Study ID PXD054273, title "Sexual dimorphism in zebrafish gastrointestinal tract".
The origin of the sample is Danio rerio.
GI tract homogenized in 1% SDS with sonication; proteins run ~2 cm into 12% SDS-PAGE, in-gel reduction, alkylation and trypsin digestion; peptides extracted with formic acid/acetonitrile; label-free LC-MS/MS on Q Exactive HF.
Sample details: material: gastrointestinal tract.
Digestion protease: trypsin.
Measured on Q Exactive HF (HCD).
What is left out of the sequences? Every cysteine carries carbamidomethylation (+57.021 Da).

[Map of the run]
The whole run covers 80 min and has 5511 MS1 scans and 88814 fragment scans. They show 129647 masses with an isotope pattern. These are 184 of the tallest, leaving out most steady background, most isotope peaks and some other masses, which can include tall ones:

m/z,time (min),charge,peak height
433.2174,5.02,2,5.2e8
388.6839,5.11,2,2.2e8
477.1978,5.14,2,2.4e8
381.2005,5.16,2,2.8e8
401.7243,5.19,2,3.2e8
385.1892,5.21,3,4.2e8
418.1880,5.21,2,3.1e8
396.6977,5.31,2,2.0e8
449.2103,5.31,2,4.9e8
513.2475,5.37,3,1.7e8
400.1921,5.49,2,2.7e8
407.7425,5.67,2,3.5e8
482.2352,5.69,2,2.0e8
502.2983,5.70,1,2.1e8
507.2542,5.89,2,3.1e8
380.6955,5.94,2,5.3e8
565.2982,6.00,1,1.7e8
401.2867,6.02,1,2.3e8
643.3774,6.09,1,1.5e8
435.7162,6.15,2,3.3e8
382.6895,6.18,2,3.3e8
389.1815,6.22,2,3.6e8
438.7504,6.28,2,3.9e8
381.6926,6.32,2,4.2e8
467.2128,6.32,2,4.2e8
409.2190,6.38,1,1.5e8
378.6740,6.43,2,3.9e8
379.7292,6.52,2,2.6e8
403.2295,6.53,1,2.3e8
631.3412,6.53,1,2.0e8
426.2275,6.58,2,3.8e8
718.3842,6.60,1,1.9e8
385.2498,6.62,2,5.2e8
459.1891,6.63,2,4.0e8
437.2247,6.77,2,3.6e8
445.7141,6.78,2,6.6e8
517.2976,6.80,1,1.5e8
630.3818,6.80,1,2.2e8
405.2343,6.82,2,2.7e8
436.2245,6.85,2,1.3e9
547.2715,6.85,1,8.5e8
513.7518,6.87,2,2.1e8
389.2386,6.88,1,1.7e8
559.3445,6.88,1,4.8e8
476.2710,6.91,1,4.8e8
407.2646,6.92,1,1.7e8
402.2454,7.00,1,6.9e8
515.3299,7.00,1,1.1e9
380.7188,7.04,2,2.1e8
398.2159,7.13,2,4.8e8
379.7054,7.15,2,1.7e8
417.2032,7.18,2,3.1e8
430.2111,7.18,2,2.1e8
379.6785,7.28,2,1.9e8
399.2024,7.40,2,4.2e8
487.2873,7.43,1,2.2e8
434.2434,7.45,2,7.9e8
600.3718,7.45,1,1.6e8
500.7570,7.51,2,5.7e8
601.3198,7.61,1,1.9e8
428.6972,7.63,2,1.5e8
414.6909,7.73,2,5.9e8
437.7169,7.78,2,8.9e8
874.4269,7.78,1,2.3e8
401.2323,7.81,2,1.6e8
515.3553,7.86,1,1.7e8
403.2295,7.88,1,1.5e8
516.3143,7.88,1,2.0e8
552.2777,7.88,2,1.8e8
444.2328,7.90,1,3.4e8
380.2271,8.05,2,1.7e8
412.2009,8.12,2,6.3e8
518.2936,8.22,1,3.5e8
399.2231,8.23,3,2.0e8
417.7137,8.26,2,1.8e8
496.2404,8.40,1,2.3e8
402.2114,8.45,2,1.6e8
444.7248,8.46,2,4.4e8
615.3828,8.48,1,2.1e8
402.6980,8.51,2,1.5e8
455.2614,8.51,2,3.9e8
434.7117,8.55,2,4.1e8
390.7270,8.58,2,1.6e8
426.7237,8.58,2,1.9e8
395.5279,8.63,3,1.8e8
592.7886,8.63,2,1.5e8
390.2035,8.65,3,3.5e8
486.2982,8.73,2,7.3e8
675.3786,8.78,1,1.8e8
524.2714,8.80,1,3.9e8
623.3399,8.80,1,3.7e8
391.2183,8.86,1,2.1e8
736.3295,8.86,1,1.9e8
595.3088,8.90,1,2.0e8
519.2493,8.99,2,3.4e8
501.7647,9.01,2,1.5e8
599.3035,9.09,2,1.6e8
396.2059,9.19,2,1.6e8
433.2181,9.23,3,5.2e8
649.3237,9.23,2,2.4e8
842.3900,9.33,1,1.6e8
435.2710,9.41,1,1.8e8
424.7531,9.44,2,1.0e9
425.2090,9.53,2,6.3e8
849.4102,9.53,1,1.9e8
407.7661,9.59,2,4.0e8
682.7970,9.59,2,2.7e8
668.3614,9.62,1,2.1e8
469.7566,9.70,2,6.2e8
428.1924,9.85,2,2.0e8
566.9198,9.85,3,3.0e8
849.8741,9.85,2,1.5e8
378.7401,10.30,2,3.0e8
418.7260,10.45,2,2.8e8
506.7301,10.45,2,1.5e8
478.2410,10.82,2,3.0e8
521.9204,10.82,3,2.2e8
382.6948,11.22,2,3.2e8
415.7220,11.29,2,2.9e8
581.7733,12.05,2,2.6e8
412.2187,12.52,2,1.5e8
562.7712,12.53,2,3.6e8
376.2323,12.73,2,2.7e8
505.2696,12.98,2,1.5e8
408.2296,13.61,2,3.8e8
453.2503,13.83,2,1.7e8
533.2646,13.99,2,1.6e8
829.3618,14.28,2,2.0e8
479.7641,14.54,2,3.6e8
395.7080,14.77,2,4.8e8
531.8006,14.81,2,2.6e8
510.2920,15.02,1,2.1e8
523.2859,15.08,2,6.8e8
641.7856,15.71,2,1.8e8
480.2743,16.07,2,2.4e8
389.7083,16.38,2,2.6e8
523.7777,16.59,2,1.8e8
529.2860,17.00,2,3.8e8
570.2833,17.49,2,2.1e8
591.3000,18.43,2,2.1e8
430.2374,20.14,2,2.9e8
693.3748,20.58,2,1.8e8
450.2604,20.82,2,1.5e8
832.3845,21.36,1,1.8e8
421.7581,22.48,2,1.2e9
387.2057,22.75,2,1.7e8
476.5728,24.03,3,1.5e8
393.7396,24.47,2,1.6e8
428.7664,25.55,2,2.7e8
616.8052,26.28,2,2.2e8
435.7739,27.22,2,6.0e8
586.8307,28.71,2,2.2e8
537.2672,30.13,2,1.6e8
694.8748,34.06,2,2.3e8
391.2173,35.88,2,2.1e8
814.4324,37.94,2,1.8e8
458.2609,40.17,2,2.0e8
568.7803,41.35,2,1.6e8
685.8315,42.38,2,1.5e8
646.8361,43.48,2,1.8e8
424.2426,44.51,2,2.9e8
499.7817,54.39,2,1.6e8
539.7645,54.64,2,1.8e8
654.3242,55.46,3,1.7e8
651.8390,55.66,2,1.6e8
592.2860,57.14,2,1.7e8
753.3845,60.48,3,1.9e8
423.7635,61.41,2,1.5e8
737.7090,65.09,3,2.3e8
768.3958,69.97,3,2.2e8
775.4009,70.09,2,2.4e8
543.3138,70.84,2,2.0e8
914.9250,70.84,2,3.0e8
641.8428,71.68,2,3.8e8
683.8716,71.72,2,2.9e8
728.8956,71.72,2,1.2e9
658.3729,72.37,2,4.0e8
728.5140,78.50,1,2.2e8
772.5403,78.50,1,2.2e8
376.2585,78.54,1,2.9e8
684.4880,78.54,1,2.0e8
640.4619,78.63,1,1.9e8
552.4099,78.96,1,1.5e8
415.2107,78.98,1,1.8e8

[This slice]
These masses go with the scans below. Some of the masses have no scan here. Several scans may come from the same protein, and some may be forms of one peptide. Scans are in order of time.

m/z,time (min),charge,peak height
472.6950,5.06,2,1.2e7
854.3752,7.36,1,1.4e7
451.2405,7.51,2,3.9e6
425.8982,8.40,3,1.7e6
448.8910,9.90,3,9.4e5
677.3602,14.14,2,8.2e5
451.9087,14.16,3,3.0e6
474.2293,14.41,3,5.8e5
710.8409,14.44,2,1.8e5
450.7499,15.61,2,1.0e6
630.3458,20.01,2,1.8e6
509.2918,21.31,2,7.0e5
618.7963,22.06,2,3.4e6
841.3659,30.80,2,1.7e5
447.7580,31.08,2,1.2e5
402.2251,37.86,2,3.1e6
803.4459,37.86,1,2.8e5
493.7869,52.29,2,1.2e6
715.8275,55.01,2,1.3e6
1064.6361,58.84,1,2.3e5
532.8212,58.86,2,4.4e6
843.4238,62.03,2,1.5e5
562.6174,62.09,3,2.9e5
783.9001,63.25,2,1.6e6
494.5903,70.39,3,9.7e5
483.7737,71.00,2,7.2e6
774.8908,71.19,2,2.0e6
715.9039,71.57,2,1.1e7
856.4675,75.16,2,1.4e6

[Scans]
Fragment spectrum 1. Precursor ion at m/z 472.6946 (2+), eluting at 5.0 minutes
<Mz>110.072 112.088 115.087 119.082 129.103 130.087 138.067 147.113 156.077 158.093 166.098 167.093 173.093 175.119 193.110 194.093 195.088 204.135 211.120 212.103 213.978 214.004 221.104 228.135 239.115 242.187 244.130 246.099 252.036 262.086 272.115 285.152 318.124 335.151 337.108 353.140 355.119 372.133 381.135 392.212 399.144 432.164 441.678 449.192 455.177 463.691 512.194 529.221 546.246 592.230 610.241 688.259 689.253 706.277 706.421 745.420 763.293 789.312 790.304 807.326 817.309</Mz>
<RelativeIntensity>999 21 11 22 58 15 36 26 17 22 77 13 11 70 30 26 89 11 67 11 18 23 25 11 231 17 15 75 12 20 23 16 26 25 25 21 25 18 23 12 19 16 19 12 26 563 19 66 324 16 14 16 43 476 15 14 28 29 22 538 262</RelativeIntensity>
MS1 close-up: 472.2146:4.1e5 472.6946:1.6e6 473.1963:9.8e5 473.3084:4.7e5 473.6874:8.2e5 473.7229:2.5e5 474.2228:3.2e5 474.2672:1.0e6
Fragment assignments: immonium H (110.07), parent-H2O^2 (463.69), y6 (807.33), y5 (706.28), y4 (546.25), b2 (239.12), y1 (175.12), a2 (211.12), y4-NH3 (529.22), y5-NH3 (689.25), y6-H2O (789.31), y2-NH3 (318.12), b2-H2O (221.10), y2 (335.15), b3-H2O (381.14), y6-NH3 (790.30), y1-NH3 (158.09), immonium R-NH3 (112.09), internal-TC (262.09), b3 (399.14), internal-CPN (372.13), b5-H2O (592.23), y3-NH3 (432.16), b5 (610.24), y3 (449.19), internal-PN (212.10)
Sequence: HTCPNCR (very strong)

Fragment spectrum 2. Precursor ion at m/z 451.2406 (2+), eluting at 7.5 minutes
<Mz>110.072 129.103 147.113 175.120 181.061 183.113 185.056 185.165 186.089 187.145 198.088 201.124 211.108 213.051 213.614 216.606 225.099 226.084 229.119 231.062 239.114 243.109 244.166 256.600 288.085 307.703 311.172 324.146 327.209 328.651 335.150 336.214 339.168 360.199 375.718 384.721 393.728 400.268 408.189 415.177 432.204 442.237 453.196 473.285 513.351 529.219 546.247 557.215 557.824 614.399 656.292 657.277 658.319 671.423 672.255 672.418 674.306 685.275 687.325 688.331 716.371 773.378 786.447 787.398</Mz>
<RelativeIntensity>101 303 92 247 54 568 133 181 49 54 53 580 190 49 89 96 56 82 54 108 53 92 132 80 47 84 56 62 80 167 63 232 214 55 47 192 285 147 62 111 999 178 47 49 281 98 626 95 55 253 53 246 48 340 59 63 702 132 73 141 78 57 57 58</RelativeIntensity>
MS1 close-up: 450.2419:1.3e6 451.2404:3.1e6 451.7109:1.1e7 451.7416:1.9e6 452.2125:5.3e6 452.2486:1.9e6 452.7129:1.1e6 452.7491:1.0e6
Fragment assignments: y6 (671.42), y1-H2O (129.10), y7^2 (393.73), y4 (513.35), y5 (614.40), y6^2 (336.21), y7-H2O^2 (384.72), parent-H2O^2 (442.24), y3 (400.27), y2 (244.17), b2 (231.06), y1 (147.11), y5^2 (307.70), y6-H2O^2 (327.21), y7 (786.45), b2-H2O (213.05), b6 (658.32), b3 (288.09)
Sequence: DN(deam)GTLRPK (very strong)

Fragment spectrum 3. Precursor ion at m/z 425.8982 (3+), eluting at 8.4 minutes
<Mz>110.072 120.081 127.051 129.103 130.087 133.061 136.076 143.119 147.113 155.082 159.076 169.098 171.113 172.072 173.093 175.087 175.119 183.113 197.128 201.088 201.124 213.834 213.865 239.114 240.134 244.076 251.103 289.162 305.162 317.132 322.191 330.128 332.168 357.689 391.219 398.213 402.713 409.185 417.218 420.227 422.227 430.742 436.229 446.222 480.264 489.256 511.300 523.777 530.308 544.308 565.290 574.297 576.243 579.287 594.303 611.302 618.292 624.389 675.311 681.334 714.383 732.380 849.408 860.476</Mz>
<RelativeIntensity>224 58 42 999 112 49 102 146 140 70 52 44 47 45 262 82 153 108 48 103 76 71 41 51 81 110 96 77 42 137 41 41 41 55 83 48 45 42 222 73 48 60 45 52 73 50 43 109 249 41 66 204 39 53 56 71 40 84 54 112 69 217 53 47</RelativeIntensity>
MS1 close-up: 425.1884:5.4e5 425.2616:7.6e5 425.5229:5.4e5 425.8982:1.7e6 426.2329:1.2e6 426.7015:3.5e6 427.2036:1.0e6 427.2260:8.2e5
Fragment assignments: y4 (530.31), y3 (417.22), y5 (732.38), y9^2 (574.30), y1 (175.12), y8^2 (523.78), y2 (289.16), parent-NH3^3 (420.23), y9-H2O^2 (565.29), y6^2 (430.74), y6-NH3^2 (422.23), y6 (860.48), b5 (544.31)
Sequence: KTGEKW(ox)IQNR (strong)

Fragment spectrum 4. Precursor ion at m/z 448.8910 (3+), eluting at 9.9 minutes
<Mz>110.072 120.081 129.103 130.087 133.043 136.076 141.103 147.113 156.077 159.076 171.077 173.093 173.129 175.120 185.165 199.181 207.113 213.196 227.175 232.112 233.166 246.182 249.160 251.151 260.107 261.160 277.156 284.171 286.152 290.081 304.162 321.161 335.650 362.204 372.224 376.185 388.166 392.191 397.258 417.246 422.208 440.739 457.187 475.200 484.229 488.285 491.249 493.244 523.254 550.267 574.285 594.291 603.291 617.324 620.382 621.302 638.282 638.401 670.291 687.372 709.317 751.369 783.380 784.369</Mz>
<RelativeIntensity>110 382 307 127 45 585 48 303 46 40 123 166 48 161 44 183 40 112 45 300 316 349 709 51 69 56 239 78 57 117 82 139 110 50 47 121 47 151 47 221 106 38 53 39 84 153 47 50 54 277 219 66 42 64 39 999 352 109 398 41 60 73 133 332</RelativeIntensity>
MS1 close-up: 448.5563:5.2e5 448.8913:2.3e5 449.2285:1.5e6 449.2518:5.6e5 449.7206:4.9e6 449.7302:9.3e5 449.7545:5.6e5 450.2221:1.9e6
Fragment assignments: y3 (417.25), y1 (175.12), y4 (488.29), y2 (304.16), y5 (617.32), y2-H2O (286.15)
Sequence: NSKPDANEALER picked at isotope +1 (strong)

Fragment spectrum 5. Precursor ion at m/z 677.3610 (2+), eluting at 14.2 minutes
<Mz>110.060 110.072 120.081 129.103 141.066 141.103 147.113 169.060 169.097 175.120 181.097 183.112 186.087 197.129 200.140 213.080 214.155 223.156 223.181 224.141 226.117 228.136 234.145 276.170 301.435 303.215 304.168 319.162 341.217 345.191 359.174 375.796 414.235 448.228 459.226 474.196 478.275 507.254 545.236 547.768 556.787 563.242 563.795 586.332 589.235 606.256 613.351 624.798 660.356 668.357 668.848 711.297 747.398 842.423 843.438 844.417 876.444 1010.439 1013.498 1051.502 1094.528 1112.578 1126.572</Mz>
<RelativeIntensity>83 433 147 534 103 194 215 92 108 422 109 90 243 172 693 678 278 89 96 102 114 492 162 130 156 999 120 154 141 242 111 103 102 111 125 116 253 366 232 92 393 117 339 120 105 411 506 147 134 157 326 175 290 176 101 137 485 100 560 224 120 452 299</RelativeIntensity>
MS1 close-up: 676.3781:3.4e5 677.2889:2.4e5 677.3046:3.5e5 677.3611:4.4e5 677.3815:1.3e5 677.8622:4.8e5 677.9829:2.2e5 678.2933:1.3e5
Fragment assignments: y2 (303.22), a2 (200.14), y8 (1013.50), b2 (228.14), y7 (876.44), immonium H (110.07), y1 (175.12), y8^2 (507.25), y9^2 (563.80), parent-NH3^2 (668.85), y9 (1126.57), y6 (747.40), b4 (478.28), b9 (1051.50), parent-H2O^2 (668.36), b3 (341.22), y5 (660.36), b5^2 (304.17)
Sequence: NILHESEIDKR (very strong)

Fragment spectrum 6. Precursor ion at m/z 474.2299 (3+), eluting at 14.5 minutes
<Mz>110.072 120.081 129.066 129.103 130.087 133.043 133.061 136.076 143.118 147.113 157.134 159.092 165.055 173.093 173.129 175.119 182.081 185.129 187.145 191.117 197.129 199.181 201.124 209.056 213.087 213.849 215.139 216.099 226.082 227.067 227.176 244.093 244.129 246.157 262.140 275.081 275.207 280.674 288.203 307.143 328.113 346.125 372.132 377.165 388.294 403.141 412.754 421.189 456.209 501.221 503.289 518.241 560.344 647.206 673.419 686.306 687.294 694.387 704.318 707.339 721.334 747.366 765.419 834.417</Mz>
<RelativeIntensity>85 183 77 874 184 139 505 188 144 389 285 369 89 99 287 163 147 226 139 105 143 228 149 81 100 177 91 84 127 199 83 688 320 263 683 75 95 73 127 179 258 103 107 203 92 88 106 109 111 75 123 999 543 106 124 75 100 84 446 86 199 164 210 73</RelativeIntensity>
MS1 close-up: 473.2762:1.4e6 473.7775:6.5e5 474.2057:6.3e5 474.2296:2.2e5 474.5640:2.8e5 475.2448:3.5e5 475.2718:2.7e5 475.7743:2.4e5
Fragment assignments: y1-H2O (129.10), y5 (560.34), y1 (147.11), y1-NH3 (130.09), a1 (133.04), y6 (673.42), b5 (647.21), y2 (275.21), y3 (388.29), b3 (403.14), b2 (275.08), y5^2 (280.67)
Sequence: CNQEDTIGDLKK (strong)

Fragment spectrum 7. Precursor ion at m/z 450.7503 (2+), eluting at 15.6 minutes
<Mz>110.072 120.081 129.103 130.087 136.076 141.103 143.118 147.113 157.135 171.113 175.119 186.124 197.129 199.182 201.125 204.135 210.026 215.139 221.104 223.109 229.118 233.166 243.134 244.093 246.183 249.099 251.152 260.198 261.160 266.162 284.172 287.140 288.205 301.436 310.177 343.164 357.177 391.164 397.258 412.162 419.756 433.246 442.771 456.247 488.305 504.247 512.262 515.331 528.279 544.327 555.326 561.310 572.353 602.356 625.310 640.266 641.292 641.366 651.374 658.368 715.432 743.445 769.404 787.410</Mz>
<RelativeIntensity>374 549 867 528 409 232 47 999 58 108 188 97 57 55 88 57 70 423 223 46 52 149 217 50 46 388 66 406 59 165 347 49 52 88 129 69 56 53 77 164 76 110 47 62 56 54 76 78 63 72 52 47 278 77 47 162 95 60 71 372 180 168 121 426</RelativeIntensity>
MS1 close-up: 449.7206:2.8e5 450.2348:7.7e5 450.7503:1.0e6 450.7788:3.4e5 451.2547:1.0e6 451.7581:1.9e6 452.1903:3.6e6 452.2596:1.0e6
Fragment assignments: y1 (147.11), y1-H2O (129.10), immonium F (120.08), y1-NH3 (130.09), y6 (787.41), a2 (215.14), immonium H (110.07), y5 (658.37), y2 (284.17), b2 (243.13), y2-H2O (266.16), internal-FI-CO (233.17), y6-H2O (769.40), y3 (397.26), internal-NFIH (512.26), y4 (544.33), internal-IH (251.15), internal-FI (261.16), b3 (357.18), b4 (504.25), internal-ENF (391.16), internal-EN (244.09)
Sequence: IENFIHK (strong)

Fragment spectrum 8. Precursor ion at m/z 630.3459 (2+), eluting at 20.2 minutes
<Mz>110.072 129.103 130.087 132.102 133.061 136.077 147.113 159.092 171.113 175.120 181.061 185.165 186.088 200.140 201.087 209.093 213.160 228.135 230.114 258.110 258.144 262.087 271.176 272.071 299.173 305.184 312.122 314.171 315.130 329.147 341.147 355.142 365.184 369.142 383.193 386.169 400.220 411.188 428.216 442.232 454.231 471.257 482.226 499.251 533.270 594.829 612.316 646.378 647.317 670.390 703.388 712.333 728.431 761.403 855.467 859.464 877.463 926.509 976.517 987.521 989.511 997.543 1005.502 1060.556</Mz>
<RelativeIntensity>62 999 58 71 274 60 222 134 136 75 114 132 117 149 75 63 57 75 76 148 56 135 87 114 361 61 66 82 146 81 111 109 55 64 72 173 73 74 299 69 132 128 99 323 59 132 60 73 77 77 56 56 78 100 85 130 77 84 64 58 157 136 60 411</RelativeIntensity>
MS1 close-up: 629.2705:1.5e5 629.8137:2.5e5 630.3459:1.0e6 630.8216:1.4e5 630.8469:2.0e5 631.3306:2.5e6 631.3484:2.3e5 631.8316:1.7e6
Fragment assignments: y1-H2O (129.10), y10 (1060.56), y1 (147.11), y9 (989.51), b2 (200.14), y11^2 (594.83), y7 (761.40), b3 (271.18), b4 (400.22), y6 (646.38), b4-NH3 (383.19), y3 (305.18), y1-NH3 (130.09)
Sequence: AKAEVDEVLGTK (very strong)

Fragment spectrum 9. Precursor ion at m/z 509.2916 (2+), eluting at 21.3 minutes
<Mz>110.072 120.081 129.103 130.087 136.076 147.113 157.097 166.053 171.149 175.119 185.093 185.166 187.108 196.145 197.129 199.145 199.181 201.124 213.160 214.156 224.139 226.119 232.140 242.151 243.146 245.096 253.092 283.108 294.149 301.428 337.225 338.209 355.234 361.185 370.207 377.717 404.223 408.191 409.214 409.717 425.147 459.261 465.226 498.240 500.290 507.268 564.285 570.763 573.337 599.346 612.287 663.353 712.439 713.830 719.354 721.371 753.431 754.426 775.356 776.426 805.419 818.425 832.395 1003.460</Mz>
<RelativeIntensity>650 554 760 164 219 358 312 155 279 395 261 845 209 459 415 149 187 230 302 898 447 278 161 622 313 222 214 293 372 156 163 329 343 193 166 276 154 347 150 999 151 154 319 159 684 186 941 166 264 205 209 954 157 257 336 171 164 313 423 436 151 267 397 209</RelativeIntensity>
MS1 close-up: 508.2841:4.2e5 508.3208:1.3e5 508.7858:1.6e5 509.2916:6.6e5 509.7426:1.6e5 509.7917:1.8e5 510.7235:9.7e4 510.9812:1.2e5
Fragment assignments: y7 (663.35), y6 (564.29), a2 (214.16), y1-H2O (129.10), parent-H2O^2 (500.29), b2 (242.15), b2-H2O (224.14), y8 (776.43), y1 (147.11), y4 (408.19), b3 (355.23), b3-NH3 (338.21), y2-NH3 (187.11), y1-NH3 (130.09), b3-H2O (337.23), y8-CH4SO (712.44)
Sequence: QLLVVGGM(ox)GK (strong)

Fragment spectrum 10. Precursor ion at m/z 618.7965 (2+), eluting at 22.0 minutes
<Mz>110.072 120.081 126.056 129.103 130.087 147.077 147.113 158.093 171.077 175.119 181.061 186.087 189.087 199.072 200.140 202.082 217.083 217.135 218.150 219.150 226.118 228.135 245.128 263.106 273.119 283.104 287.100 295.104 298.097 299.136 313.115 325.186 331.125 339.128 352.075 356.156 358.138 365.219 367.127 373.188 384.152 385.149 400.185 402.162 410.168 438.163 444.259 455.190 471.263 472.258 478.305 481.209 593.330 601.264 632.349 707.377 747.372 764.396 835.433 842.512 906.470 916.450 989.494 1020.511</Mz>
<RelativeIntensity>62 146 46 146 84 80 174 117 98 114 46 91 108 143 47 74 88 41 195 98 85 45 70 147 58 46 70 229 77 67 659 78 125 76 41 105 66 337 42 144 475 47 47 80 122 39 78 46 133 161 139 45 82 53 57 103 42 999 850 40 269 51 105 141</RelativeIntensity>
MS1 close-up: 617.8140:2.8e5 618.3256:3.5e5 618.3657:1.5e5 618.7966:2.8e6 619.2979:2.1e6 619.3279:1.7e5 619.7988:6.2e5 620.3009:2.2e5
Fragment assignments: y7 (764.40), y8 (835.43), b3-H2O (313.12), b4-H2O (384.15), y3 (365.22), y9 (906.47), y2 (218.15), y1 (147.11), immonium F (120.08), y1-H2O (129.10), b2-H2O (199.07), y10 (1020.51), y4 (478.31), b3 (331.13), internal-NA-CO (158.09), a2 (189.09), y6 (707.38), internal-NA (186.09), b2 (217.08), y1-NH3 (130.09), y5 (593.33), b4 (402.16), internal-SN (202.08), internal-GND (287.10), internal-AGND (358.14), internal-SNA (273.12), y2-H2O (200.14), internal-GNDI (400.19), b5-H2O (455.19), y7-NH3 (747.37)
Sequence: ESNAAGNDIFAK (very strong)

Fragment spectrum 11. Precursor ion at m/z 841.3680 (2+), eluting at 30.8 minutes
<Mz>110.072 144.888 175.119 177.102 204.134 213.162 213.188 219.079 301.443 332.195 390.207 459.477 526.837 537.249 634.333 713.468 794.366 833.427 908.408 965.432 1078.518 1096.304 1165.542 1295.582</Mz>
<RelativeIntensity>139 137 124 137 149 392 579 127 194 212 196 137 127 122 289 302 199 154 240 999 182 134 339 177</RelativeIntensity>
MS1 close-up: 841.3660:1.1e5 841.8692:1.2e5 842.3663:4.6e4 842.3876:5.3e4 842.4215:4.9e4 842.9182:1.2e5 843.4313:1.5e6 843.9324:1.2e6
Fragment assignments: y8 (965.43), y10 (1165.54), y5 (634.33), y7 (908.41), y6 (794.37), y3 (390.21), y9 (1078.52), y1 (175.12)
Sequence: AGSDGESIGNCPFSQR (moderate); or AGSDGESLGNCPFSQR (very weak)

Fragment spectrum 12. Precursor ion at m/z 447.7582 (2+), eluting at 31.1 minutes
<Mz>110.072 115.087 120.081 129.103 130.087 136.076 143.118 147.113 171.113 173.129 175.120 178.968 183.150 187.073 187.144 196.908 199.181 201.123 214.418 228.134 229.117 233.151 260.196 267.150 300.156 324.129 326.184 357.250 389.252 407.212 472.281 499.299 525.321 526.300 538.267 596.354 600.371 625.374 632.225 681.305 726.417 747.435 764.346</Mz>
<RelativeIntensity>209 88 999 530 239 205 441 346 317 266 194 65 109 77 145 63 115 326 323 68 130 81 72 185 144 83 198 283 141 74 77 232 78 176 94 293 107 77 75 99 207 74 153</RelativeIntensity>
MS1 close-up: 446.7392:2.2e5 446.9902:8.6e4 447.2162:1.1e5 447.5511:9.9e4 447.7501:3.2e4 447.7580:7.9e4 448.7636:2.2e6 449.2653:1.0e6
Fragment assignments: immonium F (120.08), y1-H2O (129.10), y1 (147.11), y3 (357.25), y1-NH3 (130.09), a2 (267.15), y5 (600.37), b4 (538.27), y4 (472.28), y6 (747.44), y2 (260.20)
Sequence: FFKDPLK (very strong)

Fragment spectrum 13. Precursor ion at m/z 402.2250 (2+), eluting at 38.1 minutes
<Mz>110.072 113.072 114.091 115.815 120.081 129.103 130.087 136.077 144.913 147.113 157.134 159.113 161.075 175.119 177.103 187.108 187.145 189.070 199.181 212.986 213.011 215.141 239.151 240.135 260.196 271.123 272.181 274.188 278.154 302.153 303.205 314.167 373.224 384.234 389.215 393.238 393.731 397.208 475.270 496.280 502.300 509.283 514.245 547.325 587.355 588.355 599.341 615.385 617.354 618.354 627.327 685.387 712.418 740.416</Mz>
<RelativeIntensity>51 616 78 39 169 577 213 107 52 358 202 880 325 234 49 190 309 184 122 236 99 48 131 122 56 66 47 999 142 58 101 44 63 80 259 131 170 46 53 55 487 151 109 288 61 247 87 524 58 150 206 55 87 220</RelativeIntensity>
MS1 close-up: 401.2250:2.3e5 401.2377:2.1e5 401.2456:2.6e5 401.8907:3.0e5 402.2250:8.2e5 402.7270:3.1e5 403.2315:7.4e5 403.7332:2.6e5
Fragment assignments: y2 (274.19), y5 (615.39), y4 (502.30), a2 (161.08), y3 (389.22), y1 (175.12), b2 (189.07), b3 (302.15)
Sequence: GMILDVR (very strong)

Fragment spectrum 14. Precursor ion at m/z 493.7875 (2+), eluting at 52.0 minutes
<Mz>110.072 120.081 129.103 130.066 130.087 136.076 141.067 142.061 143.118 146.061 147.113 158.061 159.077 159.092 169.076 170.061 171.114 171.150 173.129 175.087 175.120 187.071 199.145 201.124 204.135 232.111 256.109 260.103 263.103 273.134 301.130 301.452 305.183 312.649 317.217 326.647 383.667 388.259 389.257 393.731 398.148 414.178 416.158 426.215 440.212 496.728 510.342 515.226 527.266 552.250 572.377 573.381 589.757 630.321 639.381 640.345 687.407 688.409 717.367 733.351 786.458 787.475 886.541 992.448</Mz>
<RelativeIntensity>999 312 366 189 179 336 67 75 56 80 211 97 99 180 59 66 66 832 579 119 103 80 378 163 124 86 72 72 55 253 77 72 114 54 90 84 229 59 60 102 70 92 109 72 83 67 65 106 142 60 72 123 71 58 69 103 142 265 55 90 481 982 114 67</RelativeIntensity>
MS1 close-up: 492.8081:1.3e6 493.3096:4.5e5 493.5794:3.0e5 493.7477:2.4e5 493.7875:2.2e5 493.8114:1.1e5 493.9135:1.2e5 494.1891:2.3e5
Fragment assignments: immonium H (110.07), a2 (173.13), y6 (786.46), y1-H2O (129.10), immonium F (120.08), y1 (147.11), y1-NH3 (130.09), b2 (201.12), internal-LFEH (527.27), y6^2 (393.73), internal-FEH (414.18), y5 (639.38), y4 (510.34)
Sequence: SLFEHLIK (weak)
Further peaks fit a co-eluting peptide: HYDVHNLYGLSHTKPTYDALHSTTGK (6+), giving y2 (204.14), b2 (301.13), y3 (305.18), b3 (416.16), b4 (515.23), y6 (630.32)

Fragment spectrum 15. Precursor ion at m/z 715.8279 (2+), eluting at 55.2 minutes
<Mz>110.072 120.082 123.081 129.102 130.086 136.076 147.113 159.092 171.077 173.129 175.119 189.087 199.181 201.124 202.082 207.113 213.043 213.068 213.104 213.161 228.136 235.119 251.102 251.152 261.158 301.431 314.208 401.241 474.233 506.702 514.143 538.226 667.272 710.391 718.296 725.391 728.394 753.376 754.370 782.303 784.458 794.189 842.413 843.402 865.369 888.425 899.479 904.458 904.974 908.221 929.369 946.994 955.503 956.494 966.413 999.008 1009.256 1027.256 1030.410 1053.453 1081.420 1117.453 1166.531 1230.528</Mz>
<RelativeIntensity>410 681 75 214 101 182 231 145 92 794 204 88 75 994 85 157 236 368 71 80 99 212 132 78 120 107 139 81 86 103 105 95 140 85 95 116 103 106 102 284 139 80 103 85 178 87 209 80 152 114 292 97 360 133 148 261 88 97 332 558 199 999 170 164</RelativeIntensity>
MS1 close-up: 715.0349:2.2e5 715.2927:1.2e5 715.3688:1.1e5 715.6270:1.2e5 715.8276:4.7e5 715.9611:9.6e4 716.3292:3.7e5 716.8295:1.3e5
Fragment assignments: y9 (1117.45), b2 (201.12), a2 (173.13), immonium F (120.08), y9-CH4SO (1053.45), y8 (1030.41), y7 (929.37), y6 (782.30), y1 (175.12), y7-CH4SO (865.37), y10-CH4SO (1166.53), y10 (1230.53), y8-CH4SO (966.41), y5 (667.27), b3 (314.21), y8-H2O^2 (506.70), y6-CH4SO (718.30), y4 (538.23), internal-ST-H2O (171.08), internal-ST (189.09), y4-CH4SO (474.23), b4 (401.24)
Sequence: SLISTFDEM(ox)SER (very strong)

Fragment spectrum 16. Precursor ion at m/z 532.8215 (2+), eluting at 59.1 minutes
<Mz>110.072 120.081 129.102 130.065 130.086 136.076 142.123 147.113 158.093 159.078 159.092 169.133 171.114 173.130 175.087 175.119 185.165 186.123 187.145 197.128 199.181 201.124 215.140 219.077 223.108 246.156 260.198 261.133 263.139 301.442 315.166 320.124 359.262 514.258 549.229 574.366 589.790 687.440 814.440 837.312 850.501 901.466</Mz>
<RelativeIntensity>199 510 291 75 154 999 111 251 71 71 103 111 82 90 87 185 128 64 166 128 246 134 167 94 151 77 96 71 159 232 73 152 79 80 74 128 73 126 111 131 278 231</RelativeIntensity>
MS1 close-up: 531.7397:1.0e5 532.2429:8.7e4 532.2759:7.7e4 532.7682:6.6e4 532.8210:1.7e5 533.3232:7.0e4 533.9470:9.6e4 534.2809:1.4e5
Fragment assignments: immonium Y (136.08), y1-H2O (129.10), y7 (850.50), y1 (147.11), b2 (215.14), a2 (187.15), y1-NH3 (130.09), b2-H2O (197.13), y5 (574.37), y6 (687.44), y2 (260.20), y3 (359.26), internal-SQV (315.17)
Sequence: LTYLSQVLK (very strong)

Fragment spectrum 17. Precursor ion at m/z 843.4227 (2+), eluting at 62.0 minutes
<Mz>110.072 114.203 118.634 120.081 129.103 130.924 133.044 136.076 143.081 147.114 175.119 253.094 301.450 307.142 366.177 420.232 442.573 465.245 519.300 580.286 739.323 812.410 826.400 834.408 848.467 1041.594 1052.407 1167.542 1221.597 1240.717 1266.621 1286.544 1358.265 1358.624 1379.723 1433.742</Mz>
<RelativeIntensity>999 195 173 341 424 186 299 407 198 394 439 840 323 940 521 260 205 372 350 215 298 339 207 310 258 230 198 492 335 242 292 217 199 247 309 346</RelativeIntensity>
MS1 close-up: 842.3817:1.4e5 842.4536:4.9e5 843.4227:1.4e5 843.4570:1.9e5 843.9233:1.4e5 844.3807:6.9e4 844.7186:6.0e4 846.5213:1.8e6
Fragment assignments: immonium H (110.07), y2 (307.14), b2 (253.09), b3 (366.18), b10 (1167.54), y1-H2O (129.10), y1 (147.11), b4 (465.25), y4 (519.30), y12 (1433.74), y10 (1221.60), parent-H2O^2 (834.41), b12 (1379.72), immonium C(cam) (133.04), b6 (739.32), b11 (1266.62), y3 (420.23), y7 (848.47)
Sequence: HDLVNCVTLDVICK (very strong)

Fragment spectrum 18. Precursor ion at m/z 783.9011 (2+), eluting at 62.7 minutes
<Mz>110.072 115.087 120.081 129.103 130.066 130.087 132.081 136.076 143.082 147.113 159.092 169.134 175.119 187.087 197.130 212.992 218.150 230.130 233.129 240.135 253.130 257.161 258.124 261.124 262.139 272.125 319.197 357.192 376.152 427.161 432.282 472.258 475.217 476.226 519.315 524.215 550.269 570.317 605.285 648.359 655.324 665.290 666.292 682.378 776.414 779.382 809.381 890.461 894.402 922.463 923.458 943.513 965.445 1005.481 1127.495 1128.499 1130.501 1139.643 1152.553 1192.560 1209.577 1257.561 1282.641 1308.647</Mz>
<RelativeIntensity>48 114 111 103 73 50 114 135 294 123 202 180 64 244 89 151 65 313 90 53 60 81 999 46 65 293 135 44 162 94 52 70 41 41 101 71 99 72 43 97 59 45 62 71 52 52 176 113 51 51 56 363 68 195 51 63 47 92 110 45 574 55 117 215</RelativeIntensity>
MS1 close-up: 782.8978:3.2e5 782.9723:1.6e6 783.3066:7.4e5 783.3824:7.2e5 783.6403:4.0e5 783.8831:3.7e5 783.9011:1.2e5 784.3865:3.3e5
Fragment assignments: no ion series assigned
Sequence: no reliable match
Seems to contain ions of: AWVGFDNQESITAK (2+), giving y1 (147.11), y2 (218.15), b2 (258.12), y3 (319.20), b3 (357.19), y4 (432.28), y5 (519.32), y6 (648.36), y7 (776.41), y8 (890.46), y9 (1005.48), y10 (1152.55), y11 (1209.58), y12 (1308.65)

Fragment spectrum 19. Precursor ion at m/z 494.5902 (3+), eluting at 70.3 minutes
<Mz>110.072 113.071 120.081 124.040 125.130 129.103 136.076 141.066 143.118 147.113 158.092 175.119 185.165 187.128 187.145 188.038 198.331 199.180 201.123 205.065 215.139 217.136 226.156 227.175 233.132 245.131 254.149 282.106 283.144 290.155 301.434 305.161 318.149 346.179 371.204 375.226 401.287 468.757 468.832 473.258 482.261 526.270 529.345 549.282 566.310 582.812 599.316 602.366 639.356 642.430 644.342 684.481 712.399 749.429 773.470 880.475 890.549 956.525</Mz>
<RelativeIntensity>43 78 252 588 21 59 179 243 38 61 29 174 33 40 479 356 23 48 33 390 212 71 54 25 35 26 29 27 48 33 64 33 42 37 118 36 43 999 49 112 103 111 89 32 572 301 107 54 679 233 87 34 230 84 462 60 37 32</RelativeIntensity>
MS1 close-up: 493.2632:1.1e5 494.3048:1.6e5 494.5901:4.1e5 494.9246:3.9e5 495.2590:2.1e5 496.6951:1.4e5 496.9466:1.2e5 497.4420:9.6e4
Fragment assignments: y7^2 (468.76), y10^2 (639.36), y4 (566.31), b2 (205.07), y9^2 (582.81), immonium F (120.08), b2-CH4SO (141.07), y1 (175.12), internal-DVR (371.20), parent-CH4SO^3 (473.26), y8^2 (526.27), b5-CH4SO (482.26), internal-PF-CO (217.14), internal-IL-CO (199.18), b3 (318.15), a3 (290.16), y2-NH3 (305.16), y4-NH3 (549.28), y1-NH3 (158.09), b3-CH4SO (254.15), internal-PF (245.13), internal-IL (227.18)
Sequence: GM(ox)ILDVRDPFFR (very strong)

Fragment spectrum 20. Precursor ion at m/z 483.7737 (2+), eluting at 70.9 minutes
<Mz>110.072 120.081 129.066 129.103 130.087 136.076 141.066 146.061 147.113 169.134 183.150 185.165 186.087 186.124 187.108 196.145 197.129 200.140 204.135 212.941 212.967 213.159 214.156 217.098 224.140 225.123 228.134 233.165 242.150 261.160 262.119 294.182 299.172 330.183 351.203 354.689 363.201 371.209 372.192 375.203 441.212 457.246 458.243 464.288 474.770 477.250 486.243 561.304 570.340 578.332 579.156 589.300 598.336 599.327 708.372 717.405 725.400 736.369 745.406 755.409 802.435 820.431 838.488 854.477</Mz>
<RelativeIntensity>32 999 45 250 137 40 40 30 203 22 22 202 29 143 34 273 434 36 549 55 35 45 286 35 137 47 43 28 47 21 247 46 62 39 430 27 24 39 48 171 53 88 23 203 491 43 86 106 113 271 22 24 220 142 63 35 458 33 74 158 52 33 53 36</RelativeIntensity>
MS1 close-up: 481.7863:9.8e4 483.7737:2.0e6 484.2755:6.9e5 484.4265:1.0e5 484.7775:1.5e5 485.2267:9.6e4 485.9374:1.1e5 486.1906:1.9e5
Fragment assignments: immonium F (120.08), y2 (204.14), parent-H2O^2 (474.77), y6 (725.40), y3 (351.20), a2 (214.16), y5 (578.33), y1-H2O (129.10), internal-FN (262.12), b5-H2O (598.34), y4 (464.29), y1 (147.11), internal-LFN (375.20), y2-H2O (186.12), b5-NH3 (599.33), y1-NH3 (130.09), b2-H2O (224.14), y5-NH3 (561.30), b6-H2O (745.41), y6-NH3 (708.37), y7 (838.49), b7-H2O (802.44), b3-NH3 (372.19), b2-NH3 (225.12), b2 (242.15), internal-NL (228.13), b3-H2O (371.21), internal-NL-CO (200.14), y2-NH3 (187.11), b7 (820.43), internal-LF-CO (233.17), y6-NH3^2 (354.69), y6^2 (363.20), internal-LF (261.16)
Sequence: QLFNLFGK (very strong)

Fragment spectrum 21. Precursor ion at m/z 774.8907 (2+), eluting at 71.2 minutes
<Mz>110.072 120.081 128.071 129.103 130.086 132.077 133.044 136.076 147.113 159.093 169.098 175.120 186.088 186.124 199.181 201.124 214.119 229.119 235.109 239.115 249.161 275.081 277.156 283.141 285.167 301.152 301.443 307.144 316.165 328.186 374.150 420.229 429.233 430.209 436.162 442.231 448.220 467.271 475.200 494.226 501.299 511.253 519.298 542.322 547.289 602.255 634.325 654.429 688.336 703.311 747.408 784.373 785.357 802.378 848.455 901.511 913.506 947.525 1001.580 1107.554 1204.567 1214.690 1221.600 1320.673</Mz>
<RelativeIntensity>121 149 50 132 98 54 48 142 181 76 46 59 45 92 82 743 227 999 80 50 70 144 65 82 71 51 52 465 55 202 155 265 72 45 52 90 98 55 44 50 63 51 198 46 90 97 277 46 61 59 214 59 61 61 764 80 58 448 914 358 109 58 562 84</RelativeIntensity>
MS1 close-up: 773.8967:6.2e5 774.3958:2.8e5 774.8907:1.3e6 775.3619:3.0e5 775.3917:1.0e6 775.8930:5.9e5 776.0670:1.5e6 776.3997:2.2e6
Against scan 17, this peptide measures about 137.06 Da lighter. Shared peaks include that scan's y1, y2, y3, y4, y7 and y10. Shifted by that mass: scan 17's b3 to 229.12 (b2 here), b4 to 328.19 (b3 here), b6 to 602.26 (b5 here).
Fragment assignments: b2 (229.12), y7 (848.46), a2 (201.12), y10 (1221.60), y2 (307.14), y8 (947.53), y9 (1107.55), y5 (634.33), y3 (420.23), internal-VN (214.12), y6 (747.41), b3 (328.19), y4 (519.30), y1 (147.11), internal-VNC (374.15), internal-NC (275.08), y1-H2O (129.10), y10-NH3 (1204.57), y1-NH3 (130.09), b5 (602.26), internal-VN-CO (186.12), b4 (442.23), y11 (1320.67), internal-VTLD (429.23), b7-NH3 (785.36), b7 (802.38), b7-H2O (784.37), immonium C(cam) (133.04), internal-NCVT (475.20)
Sequence: DLVNCVTLDVICK (very strong)

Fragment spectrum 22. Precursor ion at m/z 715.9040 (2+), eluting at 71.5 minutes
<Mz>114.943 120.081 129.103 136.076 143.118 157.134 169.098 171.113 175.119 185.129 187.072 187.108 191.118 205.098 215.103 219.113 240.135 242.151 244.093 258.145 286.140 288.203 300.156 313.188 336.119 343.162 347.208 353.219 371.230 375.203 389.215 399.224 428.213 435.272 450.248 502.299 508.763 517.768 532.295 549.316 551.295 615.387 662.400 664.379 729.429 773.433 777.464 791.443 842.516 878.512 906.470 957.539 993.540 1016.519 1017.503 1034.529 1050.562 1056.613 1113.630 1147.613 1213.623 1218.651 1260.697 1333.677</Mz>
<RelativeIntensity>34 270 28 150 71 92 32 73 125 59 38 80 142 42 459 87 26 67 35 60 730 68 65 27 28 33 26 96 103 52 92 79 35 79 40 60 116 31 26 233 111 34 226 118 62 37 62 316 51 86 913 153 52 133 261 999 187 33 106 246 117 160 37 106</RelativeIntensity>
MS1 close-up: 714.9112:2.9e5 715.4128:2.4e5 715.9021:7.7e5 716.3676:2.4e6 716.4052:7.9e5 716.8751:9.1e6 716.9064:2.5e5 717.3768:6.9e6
Fragment assignments: immonium F (120.08), y8 (957.54), y10 (1113.63), y3 (389.22), b2 (171.11), a2 (143.12), y6 (729.43), y2-NH3 (258.15), y4 (502.30), b4 (375.20), y7 (842.52), y11 (1260.70), y5 (615.39), y9 (1056.61), y1-H2O (129.10), a4 (347.21)
Sequence: VAFGVDLNLLNQK (strong)
Further peaks fit a co-eluting peptide: AFYGDTLITGFAR (2+), giving y1 (175.12), b2 (219.11), y4 (450.25), y5 (551.30), y6 (664.38), y7 (777.46), y8 (878.51), y9 (993.54), y10 (1050.56), y11 (1213.62)

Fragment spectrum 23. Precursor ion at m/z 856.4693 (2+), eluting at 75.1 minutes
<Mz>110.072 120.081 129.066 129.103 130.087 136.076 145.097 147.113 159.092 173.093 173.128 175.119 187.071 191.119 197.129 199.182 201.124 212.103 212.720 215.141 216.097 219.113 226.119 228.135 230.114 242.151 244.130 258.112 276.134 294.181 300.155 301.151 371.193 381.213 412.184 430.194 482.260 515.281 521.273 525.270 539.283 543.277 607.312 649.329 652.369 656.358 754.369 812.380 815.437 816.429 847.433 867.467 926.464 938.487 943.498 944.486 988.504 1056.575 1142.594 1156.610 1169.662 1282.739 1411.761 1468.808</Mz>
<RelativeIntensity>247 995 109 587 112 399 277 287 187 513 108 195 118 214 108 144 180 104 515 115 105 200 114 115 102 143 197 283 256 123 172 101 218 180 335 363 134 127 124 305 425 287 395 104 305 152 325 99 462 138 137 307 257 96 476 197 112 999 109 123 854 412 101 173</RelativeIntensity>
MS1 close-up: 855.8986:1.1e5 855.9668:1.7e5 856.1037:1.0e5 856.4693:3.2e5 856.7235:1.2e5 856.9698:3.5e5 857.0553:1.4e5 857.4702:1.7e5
Fragment assignments: y9 (1056.58), immonium F (120.08), y10 (1169.66), y1-H2O (129.10), b2 (173.09), y8 (943.50), y7 (815.44), y5 (539.28), y11 (1282.74), immonium Y (136.08), b5 (430.19), b5-H2O (412.18), y6 (652.37), b6-H2O (525.27), y1 (147.11), b6 (543.28), a2 (145.10), y8-NH3 (926.46), internal-AGEI (371.19), b3 (244.13), y3 (381.21), y13 (1468.81), internal-GEI (300.16), b7 (656.36), internal-LQ (242.15), y4 (482.26), a6 (515.28), y5-H2O (521.27), y2 (294.18), b11-NH3 (1156.61), internal-GE (187.07), b3-H2O (226.12), y1-NH3 (130.09), internal-AG (129.07), b4 (301.15)
Sequence: TAAGEIILQYLGTSFK (very strong)

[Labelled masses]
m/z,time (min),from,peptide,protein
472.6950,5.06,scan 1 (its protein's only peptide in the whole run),HTCPNCR,si:ch211-202h22.9 (rests on one peptide)
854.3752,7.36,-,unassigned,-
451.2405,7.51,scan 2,DN(deam)GTLRPK,cyp46a1.1
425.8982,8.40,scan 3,KTGEKW(ox)IQNR,cyp46a1.1
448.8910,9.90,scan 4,NSKPDANEALER picked at isotope +1,a variant or close relative of clic5b
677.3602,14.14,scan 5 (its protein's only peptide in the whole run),NILHESEIDKR,cwc22 (rests on one peptide)
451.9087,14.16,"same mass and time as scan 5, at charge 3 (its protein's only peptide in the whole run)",NILHESEIDKR,cwc22 (rests on one peptide)
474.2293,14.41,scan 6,CNQEDTIGDLKK,ubl5
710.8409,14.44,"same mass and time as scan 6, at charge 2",CNQEDTIGDLKK,ubl5
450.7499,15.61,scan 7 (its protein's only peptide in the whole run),IENFIHK,pitpnb (rests on one peptide)
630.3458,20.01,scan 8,AKAEVDEVLGTK,cyp46a1.1
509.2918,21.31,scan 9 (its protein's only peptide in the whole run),QLLVVGGM(ox)GK,klhdc8a (rests on one peptide)
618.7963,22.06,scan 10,ESNAAGNDIFAK,clic5b
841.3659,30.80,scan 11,AGSDGESIGNCPFSQR (I or L uncertain),clic5b
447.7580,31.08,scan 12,FFKDPLK,cyp46a1.1
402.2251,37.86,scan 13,GMILDVR,cyp46a1.1
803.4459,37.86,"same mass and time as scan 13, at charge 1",GMILDVR,cyp46a1.1
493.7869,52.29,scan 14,SLFEHLIK (uncertain),"gdpd3b, if the peptide is right"
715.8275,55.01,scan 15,SLISTFDEM(ox)SER,cyp46a1.1
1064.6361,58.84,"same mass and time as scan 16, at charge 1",LTYLSQVLK,cyp46a1.1
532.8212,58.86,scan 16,LTYLSQVLK,cyp46a1.1
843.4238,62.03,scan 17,HDLVNCVTLDVICK,cyp46a1.1
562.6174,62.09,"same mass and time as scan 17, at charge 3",HDLVNCVTLDVICK,cyp46a1.1
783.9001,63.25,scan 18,unassigned,-
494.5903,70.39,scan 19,GM(ox)ILDVRDPFFR,cyp46a1.1
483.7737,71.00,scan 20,QLFNLFGK,cyp46a1.1
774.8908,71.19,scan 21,DLVNCVTLDVICK,cyp46a1.1
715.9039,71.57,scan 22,VAFGVDLNLLNQK,cyp46a1.1
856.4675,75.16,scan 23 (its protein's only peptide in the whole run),TAAGEIILQYLGTSFK,pcca (rests on one peptide)

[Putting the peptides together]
- Scans 2, 3, 8, 12, 13, 15, 16, 17, 19, 20, 21 and 22: 12 peptides of Cholesterol 24-hydroxylase (cyp46a1.1, Q504G3). These scans cover residues 116-123, 157-168, 186-212, 226-237, 258-267, 339-350, 361-369, 415-421 and 483-490 of its 501 residues.
- Scans 4, 10 and 11: 3 peptides of Chloride intracellular channel protein (clic5b, Q6NXB5) or of its close relatives.